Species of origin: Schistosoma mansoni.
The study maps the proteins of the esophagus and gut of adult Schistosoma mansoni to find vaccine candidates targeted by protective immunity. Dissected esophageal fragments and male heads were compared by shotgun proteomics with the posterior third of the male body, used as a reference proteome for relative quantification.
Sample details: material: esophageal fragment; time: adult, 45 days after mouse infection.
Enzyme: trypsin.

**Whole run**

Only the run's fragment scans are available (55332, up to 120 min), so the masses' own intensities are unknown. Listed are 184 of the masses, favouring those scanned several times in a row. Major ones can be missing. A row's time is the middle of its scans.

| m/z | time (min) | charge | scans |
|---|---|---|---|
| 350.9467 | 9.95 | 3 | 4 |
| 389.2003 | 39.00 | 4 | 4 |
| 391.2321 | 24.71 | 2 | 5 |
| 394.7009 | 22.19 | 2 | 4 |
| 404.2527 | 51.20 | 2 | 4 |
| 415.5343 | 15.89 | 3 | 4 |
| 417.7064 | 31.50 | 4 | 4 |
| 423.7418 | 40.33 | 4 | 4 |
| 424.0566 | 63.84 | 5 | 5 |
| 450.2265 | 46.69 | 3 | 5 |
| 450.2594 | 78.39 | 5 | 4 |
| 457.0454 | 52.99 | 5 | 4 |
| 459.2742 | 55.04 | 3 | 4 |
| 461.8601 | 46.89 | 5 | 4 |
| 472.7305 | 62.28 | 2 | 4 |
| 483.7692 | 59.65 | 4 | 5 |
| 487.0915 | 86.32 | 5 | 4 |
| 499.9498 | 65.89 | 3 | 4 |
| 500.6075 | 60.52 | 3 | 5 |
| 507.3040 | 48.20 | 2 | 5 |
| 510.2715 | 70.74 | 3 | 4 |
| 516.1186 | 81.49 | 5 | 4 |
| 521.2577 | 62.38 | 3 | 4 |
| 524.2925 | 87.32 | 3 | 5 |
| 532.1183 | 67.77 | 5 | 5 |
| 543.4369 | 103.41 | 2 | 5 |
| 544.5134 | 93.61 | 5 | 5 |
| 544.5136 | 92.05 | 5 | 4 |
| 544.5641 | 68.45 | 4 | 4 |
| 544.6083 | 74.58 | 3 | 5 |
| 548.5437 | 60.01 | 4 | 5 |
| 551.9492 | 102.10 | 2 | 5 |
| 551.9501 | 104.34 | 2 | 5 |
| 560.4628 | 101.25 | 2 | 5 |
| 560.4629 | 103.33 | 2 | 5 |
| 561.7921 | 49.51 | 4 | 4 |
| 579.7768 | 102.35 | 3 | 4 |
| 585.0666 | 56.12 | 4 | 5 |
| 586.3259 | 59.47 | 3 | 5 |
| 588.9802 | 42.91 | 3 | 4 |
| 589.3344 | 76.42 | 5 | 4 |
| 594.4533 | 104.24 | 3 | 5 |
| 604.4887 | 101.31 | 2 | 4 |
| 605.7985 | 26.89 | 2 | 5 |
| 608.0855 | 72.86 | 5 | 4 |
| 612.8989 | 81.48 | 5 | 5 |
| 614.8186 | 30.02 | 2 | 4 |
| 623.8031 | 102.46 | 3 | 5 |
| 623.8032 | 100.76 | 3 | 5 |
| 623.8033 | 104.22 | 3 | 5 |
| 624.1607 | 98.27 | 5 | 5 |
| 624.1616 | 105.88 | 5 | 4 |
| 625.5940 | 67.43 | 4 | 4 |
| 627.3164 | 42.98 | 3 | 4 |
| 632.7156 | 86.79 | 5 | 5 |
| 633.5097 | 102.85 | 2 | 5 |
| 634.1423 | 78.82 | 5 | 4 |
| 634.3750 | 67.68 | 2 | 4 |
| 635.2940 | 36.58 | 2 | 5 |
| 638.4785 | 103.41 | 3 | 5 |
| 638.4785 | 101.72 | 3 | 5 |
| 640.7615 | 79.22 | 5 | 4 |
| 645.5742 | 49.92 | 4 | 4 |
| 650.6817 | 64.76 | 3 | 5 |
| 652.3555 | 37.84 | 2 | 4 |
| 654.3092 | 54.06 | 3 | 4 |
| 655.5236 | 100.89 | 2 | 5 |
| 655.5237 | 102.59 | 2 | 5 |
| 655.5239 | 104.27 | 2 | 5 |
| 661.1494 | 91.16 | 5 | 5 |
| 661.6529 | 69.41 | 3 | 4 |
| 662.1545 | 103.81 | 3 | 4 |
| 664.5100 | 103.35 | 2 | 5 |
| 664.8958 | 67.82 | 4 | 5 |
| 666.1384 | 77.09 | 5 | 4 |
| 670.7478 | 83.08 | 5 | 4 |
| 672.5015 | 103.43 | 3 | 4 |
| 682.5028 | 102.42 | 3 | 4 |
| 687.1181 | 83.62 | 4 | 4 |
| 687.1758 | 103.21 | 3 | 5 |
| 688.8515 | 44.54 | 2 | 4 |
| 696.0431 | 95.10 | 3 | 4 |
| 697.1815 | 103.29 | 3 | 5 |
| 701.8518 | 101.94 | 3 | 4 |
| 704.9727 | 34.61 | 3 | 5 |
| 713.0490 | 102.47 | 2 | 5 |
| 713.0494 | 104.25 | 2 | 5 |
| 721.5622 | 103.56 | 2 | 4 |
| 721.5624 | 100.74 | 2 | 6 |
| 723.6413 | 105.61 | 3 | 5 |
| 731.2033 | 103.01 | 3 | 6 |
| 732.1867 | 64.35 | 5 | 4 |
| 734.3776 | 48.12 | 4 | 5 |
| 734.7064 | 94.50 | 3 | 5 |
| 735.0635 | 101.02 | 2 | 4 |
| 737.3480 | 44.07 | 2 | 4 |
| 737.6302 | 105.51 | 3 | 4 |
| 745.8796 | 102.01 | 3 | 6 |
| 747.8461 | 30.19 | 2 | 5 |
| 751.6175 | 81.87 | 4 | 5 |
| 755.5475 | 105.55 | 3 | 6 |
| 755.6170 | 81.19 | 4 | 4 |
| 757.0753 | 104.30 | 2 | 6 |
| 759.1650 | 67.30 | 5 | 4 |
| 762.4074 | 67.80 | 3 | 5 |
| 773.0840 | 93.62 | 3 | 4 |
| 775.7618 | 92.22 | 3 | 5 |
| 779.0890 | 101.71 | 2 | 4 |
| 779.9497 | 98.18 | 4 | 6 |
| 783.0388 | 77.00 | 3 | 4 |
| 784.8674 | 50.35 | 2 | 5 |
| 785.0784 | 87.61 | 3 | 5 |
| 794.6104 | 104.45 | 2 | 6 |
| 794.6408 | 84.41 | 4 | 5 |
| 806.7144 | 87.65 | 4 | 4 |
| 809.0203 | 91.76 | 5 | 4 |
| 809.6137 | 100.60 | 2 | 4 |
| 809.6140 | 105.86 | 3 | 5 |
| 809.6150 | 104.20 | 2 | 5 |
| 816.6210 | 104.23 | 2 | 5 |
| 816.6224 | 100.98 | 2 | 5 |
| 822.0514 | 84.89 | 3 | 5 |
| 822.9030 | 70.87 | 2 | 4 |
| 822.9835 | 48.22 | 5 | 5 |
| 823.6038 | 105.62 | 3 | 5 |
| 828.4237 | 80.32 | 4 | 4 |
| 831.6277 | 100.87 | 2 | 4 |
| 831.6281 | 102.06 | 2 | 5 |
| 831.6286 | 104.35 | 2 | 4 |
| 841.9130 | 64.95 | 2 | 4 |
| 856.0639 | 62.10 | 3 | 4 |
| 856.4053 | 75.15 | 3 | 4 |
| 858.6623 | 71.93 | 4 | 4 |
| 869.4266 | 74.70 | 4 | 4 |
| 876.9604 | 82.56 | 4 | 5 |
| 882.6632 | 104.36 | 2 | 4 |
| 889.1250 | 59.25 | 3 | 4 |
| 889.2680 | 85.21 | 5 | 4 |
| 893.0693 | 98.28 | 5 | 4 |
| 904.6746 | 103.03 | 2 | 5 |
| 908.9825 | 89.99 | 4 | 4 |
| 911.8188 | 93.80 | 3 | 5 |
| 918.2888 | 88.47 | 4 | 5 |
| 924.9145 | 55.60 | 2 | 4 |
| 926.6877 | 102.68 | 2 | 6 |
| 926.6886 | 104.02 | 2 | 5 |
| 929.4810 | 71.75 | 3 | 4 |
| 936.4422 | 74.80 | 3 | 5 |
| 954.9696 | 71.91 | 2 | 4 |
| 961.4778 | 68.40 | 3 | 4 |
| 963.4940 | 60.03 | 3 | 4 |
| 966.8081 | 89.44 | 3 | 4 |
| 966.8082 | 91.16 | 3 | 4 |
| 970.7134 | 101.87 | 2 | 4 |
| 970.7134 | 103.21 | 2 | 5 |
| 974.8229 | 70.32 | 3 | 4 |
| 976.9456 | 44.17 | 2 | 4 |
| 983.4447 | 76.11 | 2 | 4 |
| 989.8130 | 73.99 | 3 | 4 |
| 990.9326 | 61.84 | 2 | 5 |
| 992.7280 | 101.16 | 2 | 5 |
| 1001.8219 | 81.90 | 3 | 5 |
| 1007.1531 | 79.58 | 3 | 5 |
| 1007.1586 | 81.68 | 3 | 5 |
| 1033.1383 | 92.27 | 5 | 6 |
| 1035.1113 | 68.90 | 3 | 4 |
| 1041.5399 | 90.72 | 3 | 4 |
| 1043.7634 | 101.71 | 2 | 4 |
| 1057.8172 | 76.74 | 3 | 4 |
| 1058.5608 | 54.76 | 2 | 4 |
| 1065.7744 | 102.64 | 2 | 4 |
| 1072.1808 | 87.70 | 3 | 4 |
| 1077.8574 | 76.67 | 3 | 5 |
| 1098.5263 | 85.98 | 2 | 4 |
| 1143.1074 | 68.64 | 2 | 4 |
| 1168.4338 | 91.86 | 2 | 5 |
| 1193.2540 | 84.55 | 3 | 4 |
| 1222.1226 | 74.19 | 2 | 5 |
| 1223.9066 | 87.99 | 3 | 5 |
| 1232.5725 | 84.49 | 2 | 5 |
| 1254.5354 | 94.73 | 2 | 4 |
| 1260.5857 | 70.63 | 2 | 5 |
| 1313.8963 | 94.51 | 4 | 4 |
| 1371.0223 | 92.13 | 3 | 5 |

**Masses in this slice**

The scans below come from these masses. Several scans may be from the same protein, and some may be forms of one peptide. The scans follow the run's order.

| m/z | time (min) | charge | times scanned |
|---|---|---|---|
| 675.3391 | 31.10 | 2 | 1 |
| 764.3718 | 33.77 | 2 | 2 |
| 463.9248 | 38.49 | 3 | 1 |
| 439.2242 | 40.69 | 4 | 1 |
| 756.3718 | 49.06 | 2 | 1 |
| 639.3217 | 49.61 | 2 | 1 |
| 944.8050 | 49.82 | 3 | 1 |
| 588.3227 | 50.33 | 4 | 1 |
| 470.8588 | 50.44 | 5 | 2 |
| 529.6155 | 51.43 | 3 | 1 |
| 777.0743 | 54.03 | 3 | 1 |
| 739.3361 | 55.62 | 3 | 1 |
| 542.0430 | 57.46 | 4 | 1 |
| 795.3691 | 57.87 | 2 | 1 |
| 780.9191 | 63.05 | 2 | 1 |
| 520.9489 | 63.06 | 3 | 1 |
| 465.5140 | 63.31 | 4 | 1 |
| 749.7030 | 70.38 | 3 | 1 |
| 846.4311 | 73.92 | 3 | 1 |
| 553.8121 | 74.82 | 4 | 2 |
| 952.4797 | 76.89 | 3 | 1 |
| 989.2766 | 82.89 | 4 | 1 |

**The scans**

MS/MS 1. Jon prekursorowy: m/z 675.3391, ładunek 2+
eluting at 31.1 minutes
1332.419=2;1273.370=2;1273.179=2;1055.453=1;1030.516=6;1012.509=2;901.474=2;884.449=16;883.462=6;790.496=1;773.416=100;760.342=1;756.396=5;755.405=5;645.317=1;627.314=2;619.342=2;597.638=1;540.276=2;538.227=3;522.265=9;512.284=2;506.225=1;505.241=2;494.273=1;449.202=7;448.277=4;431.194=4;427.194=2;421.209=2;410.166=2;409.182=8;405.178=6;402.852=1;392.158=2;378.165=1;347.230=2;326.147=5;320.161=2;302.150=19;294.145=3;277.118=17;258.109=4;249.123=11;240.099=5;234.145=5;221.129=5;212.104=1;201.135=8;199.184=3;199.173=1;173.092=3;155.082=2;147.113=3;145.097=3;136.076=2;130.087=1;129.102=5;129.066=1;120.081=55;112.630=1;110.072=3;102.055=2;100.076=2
Top candidate: ATFEQPGGNTISK
Confidence: 0.99
Peak labels: 102.055 immonium E, 120.081 immonium F, 129.102 y1-H2O, 130.087 y1-NH3, 145.097 a2, 147.113 y1, 155.082 b2-H2O, 173.092 b2, 212.104 int. PGG, 221.129 int. TF-CO, 234.145 y2, 240.099 int. EQ-H2O, 249.123 int. TF, 258.109 int. EQ, 277.118 int. FE, 302.150 b3-H2O, 320.161 b3, 326.147 int. PGGN, 347.230 y3, 378.165 int. TFE, 405.178 int. FEQ, 421.209 a4, 427.194 int. PGGNT, 431.194 b4-H2O, 448.277 y4, 449.202 b4, 506.225 int. TFEQ, 540.276 int. PGGNTI, 619.342 y6, 755.405 y8-H2O, 756.396 y8-NH3, 773.416 y8, 883.462 y9-H2O, 884.449 y9-NH3, 901.474 y9, 1012.509 y10-H2O, 1030.516 y10

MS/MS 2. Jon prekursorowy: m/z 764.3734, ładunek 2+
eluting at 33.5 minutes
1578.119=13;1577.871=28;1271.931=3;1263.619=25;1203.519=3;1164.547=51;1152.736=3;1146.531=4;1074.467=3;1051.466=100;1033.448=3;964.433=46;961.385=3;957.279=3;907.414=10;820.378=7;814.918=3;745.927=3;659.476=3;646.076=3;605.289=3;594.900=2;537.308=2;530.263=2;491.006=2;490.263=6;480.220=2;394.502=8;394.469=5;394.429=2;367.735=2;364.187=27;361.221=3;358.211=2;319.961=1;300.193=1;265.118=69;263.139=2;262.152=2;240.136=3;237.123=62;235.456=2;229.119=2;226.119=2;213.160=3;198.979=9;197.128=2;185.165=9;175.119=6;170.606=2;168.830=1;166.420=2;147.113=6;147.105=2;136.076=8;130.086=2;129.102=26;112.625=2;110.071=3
Top candidate: TYVISGSSQDEVSR
Confidence: 0.90
Peak labels: 136.076 immonium Y, 175.119 y1, 185.165 int. VI-CO, 213.160 int. VI, 229.119 int. EV, 237.123 a2, 262.152 y2, 263.139 int. YV, 265.118 b2, 300.193 int. VIS, 361.221 y3, 364.187 b3, 490.263 y4, 605.289 y5, 820.378 y7, 907.414 y8, 964.433 y9, 1033.448 y10-H2O, 1051.466 y10, 1146.531 y11-H2O, 1164.547 y11, 1263.619 y12

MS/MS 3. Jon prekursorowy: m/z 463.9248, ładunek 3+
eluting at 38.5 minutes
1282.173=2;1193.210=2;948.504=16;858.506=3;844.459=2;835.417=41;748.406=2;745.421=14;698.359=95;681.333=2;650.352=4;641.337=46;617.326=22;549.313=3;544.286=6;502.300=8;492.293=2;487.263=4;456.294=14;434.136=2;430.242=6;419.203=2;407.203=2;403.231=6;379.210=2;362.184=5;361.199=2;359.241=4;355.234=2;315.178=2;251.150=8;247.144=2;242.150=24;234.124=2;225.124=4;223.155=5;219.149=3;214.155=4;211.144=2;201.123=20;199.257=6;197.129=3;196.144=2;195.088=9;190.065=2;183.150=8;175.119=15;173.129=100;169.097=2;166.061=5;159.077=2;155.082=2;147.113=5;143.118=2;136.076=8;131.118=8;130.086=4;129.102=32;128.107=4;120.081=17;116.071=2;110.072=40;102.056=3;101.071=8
Top candidate: SLLQIHGPGGPTGR
Confidence: 0.99
Peak labels: 101.071 immonium Q, 110.072 immonium H, 155.082 int. GP, 159.077 int. TG, 173.129 a2, 175.119 y1, 195.088 int. HG, 201.123 b2, 214.155 int. LQ-CO, 223.155 int. IH-CO, 242.150 int. LQ, 251.150 int. IH, 315.178 y3-H2O, 355.234 int. LLQ, 379.210 int. QIH, 430.242 y4, 487.263 y5, 492.293 int. LQIH, 544.286 y6, 641.337 y7, 681.333 y8-NH3, 698.359 y8, 835.417 y9, 948.504 y10

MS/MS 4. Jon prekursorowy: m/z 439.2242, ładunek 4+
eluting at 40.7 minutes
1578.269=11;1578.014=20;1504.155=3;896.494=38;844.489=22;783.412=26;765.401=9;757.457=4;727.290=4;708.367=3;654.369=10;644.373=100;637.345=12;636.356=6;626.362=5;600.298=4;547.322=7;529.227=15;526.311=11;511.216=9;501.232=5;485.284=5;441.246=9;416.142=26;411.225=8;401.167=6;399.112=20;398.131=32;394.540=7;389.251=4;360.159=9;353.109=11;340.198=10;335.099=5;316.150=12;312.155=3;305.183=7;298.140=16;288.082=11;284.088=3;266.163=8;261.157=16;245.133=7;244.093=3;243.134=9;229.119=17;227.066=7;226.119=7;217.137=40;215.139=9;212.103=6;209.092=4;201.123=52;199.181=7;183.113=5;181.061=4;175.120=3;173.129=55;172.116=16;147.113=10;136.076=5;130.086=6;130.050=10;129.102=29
Top candidate: QDGDLESLLEQHKNK
Confidence: 0.99
Peak labels: 129.102 y1-H2O, 130.086 y1-NH3, 147.113 y1, 227.066 b2-NH3, 244.093 b2, 261.157 y2, 284.088 b3-NH3, 288.082 int. DGD, 389.251 y3, 398.131 b4-H2O, 399.112 b4-NH3, 401.167 int. DGDL, 416.142 b4, 501.232 a5, 511.216 b5-H2O, 526.311 y4, 529.227 b5, 637.345 y5-NH3, 654.369 y5, 727.290 b7-H2O, 765.401 y6-H2O, 783.412 y6, 896.494 y7

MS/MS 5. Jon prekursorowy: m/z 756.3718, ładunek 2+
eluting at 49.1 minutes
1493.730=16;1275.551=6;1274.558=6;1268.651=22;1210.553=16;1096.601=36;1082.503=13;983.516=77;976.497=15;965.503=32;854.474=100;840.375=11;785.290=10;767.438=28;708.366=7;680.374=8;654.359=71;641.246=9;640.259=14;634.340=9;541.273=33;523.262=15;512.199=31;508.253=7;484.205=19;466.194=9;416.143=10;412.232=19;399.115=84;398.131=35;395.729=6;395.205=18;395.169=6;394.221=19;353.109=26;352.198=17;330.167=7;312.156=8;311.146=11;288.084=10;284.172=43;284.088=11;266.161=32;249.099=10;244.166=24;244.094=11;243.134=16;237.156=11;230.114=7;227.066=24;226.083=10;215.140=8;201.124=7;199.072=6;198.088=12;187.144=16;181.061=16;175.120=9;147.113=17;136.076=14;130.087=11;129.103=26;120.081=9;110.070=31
Relative to scan 4, this peptide measures about 242.14 Da lighter. Recurring here: that scan's b2, b4 and y1. Moved by the same mass: scan 4's y4 to 284.172 (y2 here), y5 to 412.232 (y3 here), y6 to 541.273 (y4 here), y7 to 654.359 (y5 here).
Top candidate: QDGDLESLLEQHK
Confidence: 0.99
Peak labels: 110.070 immonium H, 129.103 y1-H2O, 130.087 y1-NH3, 147.113 y1, 201.124 int. SL, 215.140 int. LE-CO, 226.083 b2-H2O, 227.066 b2-NH3, 243.134 int. LE, 244.094 b2, 266.161 y2-H2O, 284.088 b3-NH3, 284.172 y2, 288.084 int. DGD, 312.156 int. LES-H2O, 330.167 int. LES, 394.221 y3-H2O, 395.169 int. EQH, 395.205 y3-NH3, 398.131 b4-H2O, 399.115 b4-NH3, 412.232 y3, 416.143 b4, 508.253 int. LEQH, 512.199 b5-NH3, 523.262 y4-H2O, 541.273 y4, 640.259 b6-H2O, 641.246 b6-NH3, 654.359 y5, 767.438 y6, 840.375 b8-H2O, 854.474 y7, 965.503 y8-H2O, 983.516 y8, 1082.503 b10-H2O, 1096.601 y9, 1210.553 b11-H2O, 1268.651 y11

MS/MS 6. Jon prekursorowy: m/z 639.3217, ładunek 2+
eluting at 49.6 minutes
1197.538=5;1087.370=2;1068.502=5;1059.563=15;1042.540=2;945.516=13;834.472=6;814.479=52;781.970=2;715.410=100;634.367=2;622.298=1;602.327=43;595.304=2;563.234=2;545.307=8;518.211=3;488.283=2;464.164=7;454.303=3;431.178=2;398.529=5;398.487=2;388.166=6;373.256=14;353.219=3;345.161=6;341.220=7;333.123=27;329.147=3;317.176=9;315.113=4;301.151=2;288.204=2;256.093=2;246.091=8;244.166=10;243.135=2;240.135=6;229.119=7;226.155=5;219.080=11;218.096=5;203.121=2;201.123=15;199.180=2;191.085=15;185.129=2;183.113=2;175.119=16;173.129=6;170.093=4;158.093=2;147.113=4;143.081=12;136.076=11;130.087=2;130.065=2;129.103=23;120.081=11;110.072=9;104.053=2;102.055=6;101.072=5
Top candidate: SMNMVLGGDVVR
Confidence: 0.99
Peak labels: 104.053 immonium M, 158.093 y1-NH3, 175.119 y1, 191.085 a2, 218.096 int. MN-CO, 219.080 b2, 246.091 int. MN, 315.113 b3-H2O, 329.147 int. GGDV, 333.123 b3, 345.161 int. NMV, 373.256 y3, 464.164 b4, 488.283 y4, 545.307 y5, 563.234 b5, 602.327 y6, 715.410 y7, 814.479 y8, 945.516 y9, 1042.540 y10-NH3, 1059.563 y10

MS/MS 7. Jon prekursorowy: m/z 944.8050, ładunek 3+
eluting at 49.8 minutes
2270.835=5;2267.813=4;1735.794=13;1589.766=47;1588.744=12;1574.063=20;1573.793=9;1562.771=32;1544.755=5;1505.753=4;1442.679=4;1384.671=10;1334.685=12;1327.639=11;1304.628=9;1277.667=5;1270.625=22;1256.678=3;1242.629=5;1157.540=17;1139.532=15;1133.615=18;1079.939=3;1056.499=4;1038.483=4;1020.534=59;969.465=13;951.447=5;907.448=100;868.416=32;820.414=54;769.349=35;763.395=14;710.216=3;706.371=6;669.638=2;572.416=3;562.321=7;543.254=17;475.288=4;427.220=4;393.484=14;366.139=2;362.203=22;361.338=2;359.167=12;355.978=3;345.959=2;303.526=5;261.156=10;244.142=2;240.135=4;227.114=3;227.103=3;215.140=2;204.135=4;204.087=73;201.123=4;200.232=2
Top candidate: SRDPSPEVTSTLGGGGGGSLLSGGGSSLTGGK
Confidence: 0.99
Peak labels: 201.123 int. VT, 204.135 y2, 215.140 int. TL, 227.103 int. PE, 227.114 b2-NH3, 244.142 b2, 261.156 y3, 359.167 b3, 362.203 y4, 427.220 int. PEVT, 475.288 y5, 543.254 b5, 562.321 y6, 706.371 y8, 763.395 y9, 769.349 b7, 820.414 y10, 868.416 b8, 907.448 y11, 951.447 b9-H2O, 969.465 b9, 1020.534 y12, 1038.483 b10-H2O, 1056.499 b10, 1133.615 y13, 1139.532 b11-H2O, 1157.540 b11, 1242.629 a12, 1270.625 b12, 1277.667 y15, 1327.639 b13, 1334.685 y16, 1384.671 b14, 1505.753 y19, 1544.755 y20-H2O, 1562.771 y20

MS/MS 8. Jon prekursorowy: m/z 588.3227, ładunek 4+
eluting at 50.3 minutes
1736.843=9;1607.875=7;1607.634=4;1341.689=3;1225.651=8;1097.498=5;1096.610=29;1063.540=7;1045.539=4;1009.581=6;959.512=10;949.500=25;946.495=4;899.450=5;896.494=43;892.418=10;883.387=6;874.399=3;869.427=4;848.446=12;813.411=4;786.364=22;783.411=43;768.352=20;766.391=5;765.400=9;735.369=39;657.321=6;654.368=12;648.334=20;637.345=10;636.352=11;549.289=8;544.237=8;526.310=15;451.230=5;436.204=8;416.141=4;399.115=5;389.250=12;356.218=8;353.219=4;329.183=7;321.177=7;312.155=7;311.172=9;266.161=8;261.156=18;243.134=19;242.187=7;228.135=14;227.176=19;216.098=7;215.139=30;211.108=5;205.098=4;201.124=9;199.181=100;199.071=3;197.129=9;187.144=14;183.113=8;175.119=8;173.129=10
Against scan 4, this peptide measures about 596.39 Da heavier. Recurring here: scan 4's y2, y3, y4, y5, y6 and y7.
Top candidate: LIELKQDGDLESLLEQHKNK
Confidence: 0.99
Peak labels: 173.129 int. SL-CO, 183.113 int. SL-H2O, 199.181 a2, 201.124 int. SL, 215.139 int. IE-CO, 227.176 b2, 242.187 int. LK, 243.134 int. IE, 261.156 y2, 266.161 int. HK, 356.218 b3, 389.250 y3, 416.141 int. QDGD, 526.310 y4, 637.345 y5-NH3, 654.368 y5, 765.400 y6-H2O, 766.391 y6-NH3, 783.411 y6, 813.411 y14(2+), 896.494 y7, 1009.581 y8, 1096.610 y9, 1225.651 y10, 1341.689 b12, 1736.843 y15-NH3

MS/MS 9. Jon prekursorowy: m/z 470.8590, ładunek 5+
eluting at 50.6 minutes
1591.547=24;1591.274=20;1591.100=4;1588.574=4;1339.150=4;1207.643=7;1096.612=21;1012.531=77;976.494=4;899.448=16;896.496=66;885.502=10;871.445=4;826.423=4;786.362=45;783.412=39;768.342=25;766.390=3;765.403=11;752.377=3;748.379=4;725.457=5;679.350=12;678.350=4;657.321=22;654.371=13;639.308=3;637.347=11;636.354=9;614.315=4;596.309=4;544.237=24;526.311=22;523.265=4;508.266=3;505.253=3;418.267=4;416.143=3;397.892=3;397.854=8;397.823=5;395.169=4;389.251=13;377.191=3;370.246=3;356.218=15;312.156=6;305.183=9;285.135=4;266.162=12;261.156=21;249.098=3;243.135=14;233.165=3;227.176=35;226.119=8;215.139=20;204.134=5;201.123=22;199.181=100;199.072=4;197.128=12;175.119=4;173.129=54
Same neutral mass as scan 8, in a different charge state and at about the same time. Shared peaks include that scan's b3, y2, y3, y4, y5, y6, y7 and y9.
Top candidate: LIELKQDGDLESLLEQHKNK
Confidence: 0.99
Peak labels: 173.129 int. SL-CO, 199.181 a2, 201.123 int. SL, 215.139 int. IE-CO, 227.176 b2, 243.135 int. IE, 261.156 y2, 266.162 int. HK, 356.218 b3, 370.246 int. LKQ, 389.251 y3, 395.169 int. EQH, 416.143 int. QDGD, 508.266 int. QHKN, 523.265 int. EQHK, 526.311 y4, 637.347 y5-NH3, 654.371 y5, 725.457 b6, 765.403 y6-H2O, 766.390 y6-NH3, 783.412 y6, 896.496 y7, 1012.531 b9, 1096.612 y9, 1207.643 y10-H2O

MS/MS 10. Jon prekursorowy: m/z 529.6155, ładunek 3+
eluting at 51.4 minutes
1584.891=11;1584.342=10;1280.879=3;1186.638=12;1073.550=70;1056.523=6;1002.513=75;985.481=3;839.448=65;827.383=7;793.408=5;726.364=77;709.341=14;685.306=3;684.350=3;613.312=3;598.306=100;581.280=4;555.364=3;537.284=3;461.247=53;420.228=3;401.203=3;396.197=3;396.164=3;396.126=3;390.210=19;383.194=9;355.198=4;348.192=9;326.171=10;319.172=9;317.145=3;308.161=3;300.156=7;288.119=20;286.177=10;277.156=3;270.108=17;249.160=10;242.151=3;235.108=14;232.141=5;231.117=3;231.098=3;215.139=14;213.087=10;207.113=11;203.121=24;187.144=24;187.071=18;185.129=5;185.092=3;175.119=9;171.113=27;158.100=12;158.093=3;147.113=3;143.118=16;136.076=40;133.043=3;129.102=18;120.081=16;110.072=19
Top candidate: LGETLAYLQHAASGR
Confidence: 0.99
Peak labels: 110.072 immonium H, 136.076 immonium Y, 143.118 a2, 158.093 y1-NH3, 171.113 b2, 175.119 y1, 185.129 int. LA, 187.071 int. GE, 187.144 int. TL-CO, 207.113 int. AY-CO, 213.087 int. ET-H2O, 215.139 int. TL, 231.098 int. ET, 232.141 y2, 235.108 int. AY, 242.151 int. LQ, 249.160 int. YL-CO, 270.108 int. GET-H2O, 277.156 int. YL, 286.177 int. TLA, 288.119 int. GET, 300.156 b3, 319.172 y3, 348.192 int. LAY, 383.194 b4-H2O, 390.210 y4, 401.203 b4, 420.228 y8(2+), 461.247 y5, 537.284 y10(2+), 581.280 y6-NH3, 598.306 y6, 709.341 y7-NH3, 726.364 y7, 839.448 y8, 985.481 y9-NH3, 1002.513 y9, 1056.523 y10-NH3, 1073.550 y10, 1186.638 y11

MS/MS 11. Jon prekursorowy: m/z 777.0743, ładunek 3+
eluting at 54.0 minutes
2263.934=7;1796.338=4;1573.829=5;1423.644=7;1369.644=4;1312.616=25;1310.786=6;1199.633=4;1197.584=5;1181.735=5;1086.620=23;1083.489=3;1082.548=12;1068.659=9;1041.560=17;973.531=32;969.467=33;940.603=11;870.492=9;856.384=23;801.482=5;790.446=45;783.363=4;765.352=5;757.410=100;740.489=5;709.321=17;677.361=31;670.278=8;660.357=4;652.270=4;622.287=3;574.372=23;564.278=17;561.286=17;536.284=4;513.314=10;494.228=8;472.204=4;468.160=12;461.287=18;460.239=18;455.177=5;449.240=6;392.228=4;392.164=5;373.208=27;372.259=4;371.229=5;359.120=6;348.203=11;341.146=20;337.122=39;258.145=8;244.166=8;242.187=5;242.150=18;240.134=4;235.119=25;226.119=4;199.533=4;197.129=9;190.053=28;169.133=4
Top candidate: TDPHLLIPGADGTGNLPVTSPEK
Confidence: 0.99
Peak labels: 226.119 int. PGA, 258.145 y2-H2O, 341.146 int. PGAD, 348.203 int. PHL, 373.208 y3, 460.239 y4, 461.287 int. PHLL, 536.284 a5, 561.286 y5, 564.278 b5, 574.372 int. PHLLI, 660.357 y6, 677.361 b6, 757.410 y7, 790.446 b7, 870.492 y8, 1041.560 y10, 1199.633 y12

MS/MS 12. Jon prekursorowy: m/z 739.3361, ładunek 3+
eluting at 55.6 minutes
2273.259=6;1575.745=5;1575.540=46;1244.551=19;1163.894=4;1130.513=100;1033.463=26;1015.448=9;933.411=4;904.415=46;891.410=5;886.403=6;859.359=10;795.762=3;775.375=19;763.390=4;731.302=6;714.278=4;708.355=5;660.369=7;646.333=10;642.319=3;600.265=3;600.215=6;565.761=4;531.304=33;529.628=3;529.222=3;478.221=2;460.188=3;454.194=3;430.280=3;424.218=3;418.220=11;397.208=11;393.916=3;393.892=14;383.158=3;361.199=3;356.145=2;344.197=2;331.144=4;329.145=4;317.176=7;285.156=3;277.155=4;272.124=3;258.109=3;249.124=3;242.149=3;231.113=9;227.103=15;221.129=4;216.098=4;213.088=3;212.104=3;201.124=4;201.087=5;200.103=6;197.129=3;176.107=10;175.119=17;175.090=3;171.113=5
Top candidate: MAQEAEAAGLNPEEEDLGWR
Confidence: 0.99
Peak labels: 171.113 int. GL, 175.090 a2, 175.119 y1, 200.103 int. AQ, 201.087 int. EA, 212.104 int. NP, 227.103 int. PE, 242.149 int. AGL, 258.109 int. QE, 272.124 int. AEA, 285.156 int. GLN, 329.145 int. AQE, 331.144 b3, 356.145 int. PEE, 361.199 y2, 418.220 y3, 460.188 b4, 531.304 y4, 565.761 y9(2+), 600.215 int. PEEED, 646.333 y5, 714.278 b7-NH3, 731.302 b7, 775.375 y6, 859.359 b9, 886.403 y7-H2O, 904.415 y7, 1015.448 y8-H2O, 1033.463 y8, 1130.513 y9, 1244.551 y10

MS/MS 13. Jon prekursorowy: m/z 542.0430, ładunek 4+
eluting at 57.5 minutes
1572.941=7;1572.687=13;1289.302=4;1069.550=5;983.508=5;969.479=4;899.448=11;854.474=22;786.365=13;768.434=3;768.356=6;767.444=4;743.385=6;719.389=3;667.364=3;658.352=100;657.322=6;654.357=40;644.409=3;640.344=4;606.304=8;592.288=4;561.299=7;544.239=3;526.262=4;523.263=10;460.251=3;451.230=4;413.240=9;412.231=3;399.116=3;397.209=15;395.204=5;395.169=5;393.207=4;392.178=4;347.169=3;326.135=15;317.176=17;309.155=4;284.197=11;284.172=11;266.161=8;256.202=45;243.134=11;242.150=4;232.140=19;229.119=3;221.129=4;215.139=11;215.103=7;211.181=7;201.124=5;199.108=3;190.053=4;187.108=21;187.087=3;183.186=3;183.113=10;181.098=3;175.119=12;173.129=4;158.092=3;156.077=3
Relative to scan 5, the neutral mass is about 653.41 Da heavier. Recurring here: scan 5's y2, y3, y5, y6, y7 and y8. Moved by the same mass: that scan's b4 to 1069.550 (b9 here).
Top candidate: (cam)-LIELKQDGDLESLLEQHK
Confidence: 0.75
Peak labels: 181.098 y4(3+), 256.202 a2, 266.161 y2-H2O, 284.172 y2, 284.197 b2, 395.169 int. EQH, 395.204 y3-NH3, 412.231 y3, 413.240 b3, 523.263 y4-H2O, 654.357 y5, 767.444 y6, 854.474 y7, 983.508 y8, 1069.550 b9

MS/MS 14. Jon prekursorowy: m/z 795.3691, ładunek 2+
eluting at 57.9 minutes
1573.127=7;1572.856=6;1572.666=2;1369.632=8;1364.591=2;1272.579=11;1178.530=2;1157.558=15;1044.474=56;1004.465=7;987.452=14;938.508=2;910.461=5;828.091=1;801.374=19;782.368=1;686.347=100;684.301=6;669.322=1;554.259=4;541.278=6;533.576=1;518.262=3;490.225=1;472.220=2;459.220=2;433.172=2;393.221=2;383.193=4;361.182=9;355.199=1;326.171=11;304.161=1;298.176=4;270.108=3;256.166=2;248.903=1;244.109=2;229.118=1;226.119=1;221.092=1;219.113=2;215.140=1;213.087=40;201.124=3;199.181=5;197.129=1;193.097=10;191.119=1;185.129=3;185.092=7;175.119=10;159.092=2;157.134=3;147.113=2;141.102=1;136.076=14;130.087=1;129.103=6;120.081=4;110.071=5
Top candidate: GYPDIGWDPVEGER
Confidence: 0.99
Peak labels: 136.076 immonium Y, 159.092 immonium W, 175.119 y1, 185.092 int. PD-CO, 193.097 a2, 197.129 int. PV, 201.124 int. DI-CO, 213.087 int. PD, 221.092 b2, 229.118 int. DI, 244.109 int. GW, 304.161 y2, 326.171 int. PDI, 361.182 y3, 383.193 int. PDIG, 433.172 b4, 472.220 y4-H2O, 490.225 y4, 669.322 y6-NH3, 684.301 int. PDIGWD, 686.347 y6, 801.374 y7, 987.452 y8, 1044.474 y9, 1157.558 y10, 1272.579 y11, 1369.632 y12

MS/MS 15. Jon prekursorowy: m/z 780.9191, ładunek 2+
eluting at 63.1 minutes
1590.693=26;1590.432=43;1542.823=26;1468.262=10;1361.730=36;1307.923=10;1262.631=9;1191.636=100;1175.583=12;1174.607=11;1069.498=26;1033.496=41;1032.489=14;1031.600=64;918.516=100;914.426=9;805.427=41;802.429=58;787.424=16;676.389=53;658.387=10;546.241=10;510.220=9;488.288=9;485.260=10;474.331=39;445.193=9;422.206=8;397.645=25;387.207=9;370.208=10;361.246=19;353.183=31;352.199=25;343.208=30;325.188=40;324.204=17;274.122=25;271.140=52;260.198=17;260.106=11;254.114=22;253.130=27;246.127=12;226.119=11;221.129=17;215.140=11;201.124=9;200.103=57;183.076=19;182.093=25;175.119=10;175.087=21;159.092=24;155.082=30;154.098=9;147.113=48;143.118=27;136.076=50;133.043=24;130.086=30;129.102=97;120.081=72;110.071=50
Top candidate: QAAVC(cam)LLESDLTLK
Confidence: 0.99
Peak labels: 129.102 y1-H2O, 130.086 y1-NH3, 133.043 immonium C(cam), 147.113 y1, 182.093 b2-H2O, 183.076 b2-NH3, 200.103 b2, 215.140 int. LT, 246.127 int. C(cam)L-CO, 253.130 b3-H2O, 254.114 b3-NH3, 260.106 int. VC(cam), 260.198 y2, 271.140 b3, 274.122 int. C(cam)L, 352.199 b4-H2O, 353.183 b4-NH3, 361.246 y3, 370.208 b4, 387.207 int. C(cam)LL, 445.193 int. LESD, 474.331 y4, 676.389 y6, 787.424 y7-H2O, 805.427 y7, 918.516 y8, 1031.600 y9, 1069.498 b10-H2O, 1174.607 y10-NH3, 1191.636 y10, 1361.730 y12

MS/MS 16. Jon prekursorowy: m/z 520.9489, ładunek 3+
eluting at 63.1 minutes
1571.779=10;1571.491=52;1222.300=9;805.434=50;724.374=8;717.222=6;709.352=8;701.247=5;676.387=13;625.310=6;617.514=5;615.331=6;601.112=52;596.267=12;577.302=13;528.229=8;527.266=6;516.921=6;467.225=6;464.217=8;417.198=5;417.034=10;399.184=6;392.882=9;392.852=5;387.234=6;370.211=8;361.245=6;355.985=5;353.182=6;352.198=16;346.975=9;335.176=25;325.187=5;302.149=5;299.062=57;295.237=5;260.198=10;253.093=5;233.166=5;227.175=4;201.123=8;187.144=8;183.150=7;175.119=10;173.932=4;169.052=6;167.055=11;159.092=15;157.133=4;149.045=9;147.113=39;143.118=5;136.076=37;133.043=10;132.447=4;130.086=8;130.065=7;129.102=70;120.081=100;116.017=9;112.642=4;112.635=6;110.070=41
The same neutral mass as scan 15, at another charge and at about the same time. Shared peaks include that scan's b4, y1, y2, y3, y6 and y7.
Top candidate: QAAVC(cam)LLESDLTLK
Confidence: 0.90
Peak labels: 129.102 y1-H2O, 130.086 y1-NH3, 133.043 immonium C(cam), 147.113 y1, 260.198 y2, 352.198 b4-H2O, 353.182 b4-NH3, 361.245 y3, 370.211 b4, 625.310 b6-H2O, 676.387 y6, 805.434 y7
Apparently also in the isolation window: TLHDELEFIEGMK, 3+, precursor 521.26. Ions: 335.176 y3, 464.217 y4, 467.225 b4, 577.302 y5, 596.267 b5, 709.352 b6, 724.374 y6

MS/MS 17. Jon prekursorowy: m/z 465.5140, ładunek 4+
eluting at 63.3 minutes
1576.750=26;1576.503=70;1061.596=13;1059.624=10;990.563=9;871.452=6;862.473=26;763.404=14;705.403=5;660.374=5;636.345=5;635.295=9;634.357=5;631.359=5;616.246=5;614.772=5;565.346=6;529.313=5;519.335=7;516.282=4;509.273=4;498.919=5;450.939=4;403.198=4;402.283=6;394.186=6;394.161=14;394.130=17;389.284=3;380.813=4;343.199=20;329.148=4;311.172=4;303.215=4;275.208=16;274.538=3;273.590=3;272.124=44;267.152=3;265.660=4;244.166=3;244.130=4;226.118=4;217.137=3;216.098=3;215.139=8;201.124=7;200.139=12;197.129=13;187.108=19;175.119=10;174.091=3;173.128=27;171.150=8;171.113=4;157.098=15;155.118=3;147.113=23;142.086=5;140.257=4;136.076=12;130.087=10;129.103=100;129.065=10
Top candidate: VGDVVGASIAKVEDMIKK
Confidence: 0.99
Peak labels: 129.065 int. GA, 129.103 a2, 130.087 y1-NH3, 147.113 y1, 157.098 b2, 173.128 int. SI-CO, 200.139 int. AK, 201.124 int. SI, 216.098 int. GAS, 244.130 a3, 272.124 b3, 275.208 y2, 343.199 int. ASIA, 509.273 b6-H2O, 519.335 y4, 631.359 y11(2+), 634.357 y5, 763.404 y6, 862.473 y7, 990.563 y8, 1061.596 y9

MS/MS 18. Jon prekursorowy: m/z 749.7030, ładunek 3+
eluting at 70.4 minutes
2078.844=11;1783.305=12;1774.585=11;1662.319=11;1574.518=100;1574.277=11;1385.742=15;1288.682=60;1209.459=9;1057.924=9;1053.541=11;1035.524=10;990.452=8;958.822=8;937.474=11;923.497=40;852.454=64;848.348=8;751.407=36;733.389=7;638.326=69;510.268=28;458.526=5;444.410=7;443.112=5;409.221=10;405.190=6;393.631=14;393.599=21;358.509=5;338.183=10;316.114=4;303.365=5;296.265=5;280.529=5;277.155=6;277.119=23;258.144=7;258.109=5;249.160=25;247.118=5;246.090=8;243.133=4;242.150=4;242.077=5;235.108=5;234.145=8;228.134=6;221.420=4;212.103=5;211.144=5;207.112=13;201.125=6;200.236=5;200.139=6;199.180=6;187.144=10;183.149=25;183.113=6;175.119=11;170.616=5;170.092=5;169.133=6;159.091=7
Top candidate: YLGEEGTAGGLFEATLQTAYR
Confidence: 0.90
Peak labels: 175.119 y1, 228.134 int. GGL, 249.160 a2, 277.155 b2, 316.114 int. GEE, 338.183 y2, 409.221 y3, 510.268 y4, 638.326 y5, 751.407 y6, 852.454 y7, 923.497 y8

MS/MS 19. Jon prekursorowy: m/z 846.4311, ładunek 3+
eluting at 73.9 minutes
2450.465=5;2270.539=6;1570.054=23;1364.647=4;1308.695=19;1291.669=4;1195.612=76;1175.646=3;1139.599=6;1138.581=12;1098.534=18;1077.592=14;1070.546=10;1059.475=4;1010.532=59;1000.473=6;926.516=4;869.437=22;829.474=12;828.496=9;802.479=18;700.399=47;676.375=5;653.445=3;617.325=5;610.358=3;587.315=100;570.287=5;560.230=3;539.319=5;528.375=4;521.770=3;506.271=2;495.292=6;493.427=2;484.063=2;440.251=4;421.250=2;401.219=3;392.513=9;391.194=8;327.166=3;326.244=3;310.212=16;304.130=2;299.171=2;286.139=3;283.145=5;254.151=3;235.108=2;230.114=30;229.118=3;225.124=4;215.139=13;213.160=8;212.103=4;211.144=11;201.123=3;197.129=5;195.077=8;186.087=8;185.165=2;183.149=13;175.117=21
Top candidate: TQPIVANSTADMLGQYFLPVSER
Confidence: 0.99
Peak labels: 175.117 y1, 183.149 int. PI-CO, 185.165 int. IV-CO, 186.087 int. AN, 197.129 int. PV, 211.144 int. PI, 212.103 b2-H2O, 213.160 int. IV, 230.114 b2, 299.171 a3, 310.212 int. PIV, 327.166 b3, 391.194 y3, 440.251 b4, 495.292 int. PIVAN, 539.319 b5, 570.287 y5-NH3, 587.315 y5, 610.358 b6, 700.399 y6, 1010.532 y8, 1070.546 a11, 1098.534 b11, 1138.581 y9, 1195.612 y10, 1291.669 y11-NH3, 1308.695 y11

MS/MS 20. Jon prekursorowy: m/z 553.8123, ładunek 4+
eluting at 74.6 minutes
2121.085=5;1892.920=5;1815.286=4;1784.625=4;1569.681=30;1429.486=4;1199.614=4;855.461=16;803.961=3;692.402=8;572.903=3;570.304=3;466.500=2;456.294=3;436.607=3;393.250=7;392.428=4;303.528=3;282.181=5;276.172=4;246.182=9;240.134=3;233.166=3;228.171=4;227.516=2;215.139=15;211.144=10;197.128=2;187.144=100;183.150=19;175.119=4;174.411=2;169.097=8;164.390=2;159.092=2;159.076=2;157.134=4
Top candidate: TIAPLFKELSEKYDAIFVK
Confidence: 0.90
Peak labels: 169.097 int. AP, 183.150 int. PL-CO, 187.144 a2, 197.128 y3(2+), 211.144 int. PL, 215.139 b2, 228.171 y2-H2O, 246.182 y2, 276.172 int. FK, 282.181 int. IAP, 393.250 y3, 692.402 y6, 855.461 y7

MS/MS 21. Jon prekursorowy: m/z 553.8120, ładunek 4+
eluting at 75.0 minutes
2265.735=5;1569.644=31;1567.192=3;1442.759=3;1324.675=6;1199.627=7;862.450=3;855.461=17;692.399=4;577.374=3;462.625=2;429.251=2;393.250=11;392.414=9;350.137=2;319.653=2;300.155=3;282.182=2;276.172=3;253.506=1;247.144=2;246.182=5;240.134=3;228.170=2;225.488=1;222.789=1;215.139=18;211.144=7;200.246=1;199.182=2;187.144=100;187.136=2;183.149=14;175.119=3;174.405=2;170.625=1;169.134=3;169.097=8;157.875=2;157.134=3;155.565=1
Same precursor as scan 20 and at about the same time. Recurring here: scan 20's b2, y2, y3, y6 and y7.
Top candidate: TIAPLFKELSEKYDAIFVK
Confidence: 0.90
Peak labels: 169.097 int. AP, 183.149 int. PL-CO, 187.144 a2, 211.144 int. PL, 215.139 b2, 228.170 y2-H2O, 246.182 y2, 247.144 int. FV, 276.172 int. FK, 282.182 int. IAP, 300.155 int. DAI, 350.137 int. YDA, 393.250 y3, 429.251 int. APLF, 577.374 y5, 692.399 y6, 855.461 y7, 1199.627 y10

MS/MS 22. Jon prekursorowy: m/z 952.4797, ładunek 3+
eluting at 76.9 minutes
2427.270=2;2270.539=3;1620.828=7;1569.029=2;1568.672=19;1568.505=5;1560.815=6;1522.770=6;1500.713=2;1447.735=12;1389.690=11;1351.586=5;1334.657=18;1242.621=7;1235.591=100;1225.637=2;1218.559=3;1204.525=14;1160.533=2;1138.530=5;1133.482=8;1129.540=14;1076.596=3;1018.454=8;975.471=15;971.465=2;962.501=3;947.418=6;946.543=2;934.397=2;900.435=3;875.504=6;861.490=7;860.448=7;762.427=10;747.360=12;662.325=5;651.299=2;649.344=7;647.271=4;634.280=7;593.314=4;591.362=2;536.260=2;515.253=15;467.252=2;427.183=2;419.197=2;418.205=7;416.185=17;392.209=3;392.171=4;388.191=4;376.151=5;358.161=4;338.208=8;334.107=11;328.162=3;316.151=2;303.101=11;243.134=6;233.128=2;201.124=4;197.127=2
Top candidate: MSDLEAIGGGVHQLLVPYDILTDNER
Confidence: 0.90
Peak labels: 197.127 int. VP, 243.134 int. LE, 316.151 int. SDL, 334.107 b3, 358.161 int. DLE, 376.151 int. PYD, 418.205 y3, 634.280 y5, 647.271 b6, 747.360 y6, 860.448 y7, 975.471 y8, 1138.530 y9, 1218.559 y10-NH3, 1235.591 y10, 1334.657 y11, 1447.735 y12, 1560.815 y13, 1620.828 b16

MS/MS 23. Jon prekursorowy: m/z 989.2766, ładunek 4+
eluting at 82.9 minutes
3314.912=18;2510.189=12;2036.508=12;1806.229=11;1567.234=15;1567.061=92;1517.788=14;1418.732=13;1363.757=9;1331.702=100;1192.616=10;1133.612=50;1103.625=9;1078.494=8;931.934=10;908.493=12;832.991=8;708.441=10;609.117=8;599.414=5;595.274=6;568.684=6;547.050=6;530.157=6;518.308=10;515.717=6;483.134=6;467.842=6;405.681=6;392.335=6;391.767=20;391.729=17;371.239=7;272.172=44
Top candidate: LRLEPVFTFGQLDKYVFTGPLNSPTPQQYVFVPR
Confidence: 0.90
Peak labels: 272.172 y2, 371.239 y3, 518.308 y4, 708.441 b6, 908.493 y7, 1103.625 b9, 1133.612 y9, 1331.702 y11, 1418.732 y12

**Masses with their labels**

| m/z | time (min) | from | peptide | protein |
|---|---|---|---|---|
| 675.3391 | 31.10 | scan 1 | ATFEQPGGNTISK | Ryanodine receptor related (A0A3Q0KS03) |
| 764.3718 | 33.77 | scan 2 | TYVISGSSQDEVSR | Ryanodine receptor related (A0A3Q0KS03) |
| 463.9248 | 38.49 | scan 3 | SLLQIHGPGGPTGR | Ryanodine receptor related (A0A3Q0KS03) |
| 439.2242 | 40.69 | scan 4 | QDGDLESLLEQHKNK | Thioredoxin (Q8T9N5) |
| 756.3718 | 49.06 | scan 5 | QDGDLESLLEQHK | Thioredoxin (Q8T9N5) |
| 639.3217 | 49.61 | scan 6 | SMNMVLGGDVVR | Ryanodine receptor related (A0A3Q0KS03) |
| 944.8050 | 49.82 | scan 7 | SRDPSPEVTSTLGGGGGGSLLSGGGSSLTGGK | Ryanodine receptor related (A0A3Q0KS03) |
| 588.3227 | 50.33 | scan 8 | LIELKQDGDLESLLEQHKNK | Thioredoxin (Q8T9N5) |
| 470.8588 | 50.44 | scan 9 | LIELKQDGDLESLLEQHKNK | Thioredoxin (Q8T9N5) |
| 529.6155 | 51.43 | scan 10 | LGETLAYLQHAASGR | Ryanodine receptor related (A0A3Q0KS03) |
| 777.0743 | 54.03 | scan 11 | TDPHLLIPGADGTGNLPVTSPEK | a variant or close relative of Ryanodine receptor related (A0A3Q0KS03) |
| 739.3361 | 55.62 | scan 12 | MAQEAEAAGLNPEEEDLGWR | Ryanodine receptor related (A0A3Q0KS03) |
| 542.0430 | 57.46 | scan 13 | (cam)-LIELKQDGDLESLLEQHK (uncertain) | Thioredoxin (Q8T9N5), if the peptide is right |
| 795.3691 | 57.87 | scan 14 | GYPDIGWDPVEGER | Ryanodine receptor related (A0A3Q0KS03) |
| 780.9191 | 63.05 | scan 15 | QAAVC(cam)LLESDLTLK | Ryanodine receptor related (A0A3Q0KS03) |
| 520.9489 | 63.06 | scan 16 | QAAVC(cam)LLESDLTLK | Ryanodine receptor related (A0A3Q0KS03) |
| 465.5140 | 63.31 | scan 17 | VGDVVGASIAKVEDMIKK | Thioredoxin (Q8T9N5) |
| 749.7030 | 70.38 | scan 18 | YLGEEGTAGGLFEATLQTAYR | Ryanodine receptor related (A0A3Q0KS03) |
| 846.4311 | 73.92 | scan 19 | TQPIVANSTADMLGQYFLPVSER | Ryanodine receptor related (A0A3Q0KS03) |
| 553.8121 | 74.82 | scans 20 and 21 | TIAPLFKELSEKYDAIFVK | Thioredoxin (Q8T9N5) |
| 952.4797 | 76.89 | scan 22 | MSDLEAIGGGVHQLLVPYDILTDNER | Ryanodine receptor related (A0A3Q0KS03) |
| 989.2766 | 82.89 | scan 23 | LRLEPVFTFGQLDKYVFTGPLNSPTPQQYVFVPR | Ryanodine receptor related (A0A3Q0KS03) |

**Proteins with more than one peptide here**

- Scans 1, 2, 3, 6, 7, 10, 11, 12, 14, 15, 16, 18, 19, 22 and 23: 14 peptides of Ryanodine receptor related (A0A3Q0KS03) or of its close relatives.
- Scans 4, 5, 8, 9, 17, 20 and 21: 5 peptides of Thioredoxin (Q8T9N5). These scans cover residues 4-23, 39-57 and 87-104 of its 106 residues. Scan 13 may belong here too.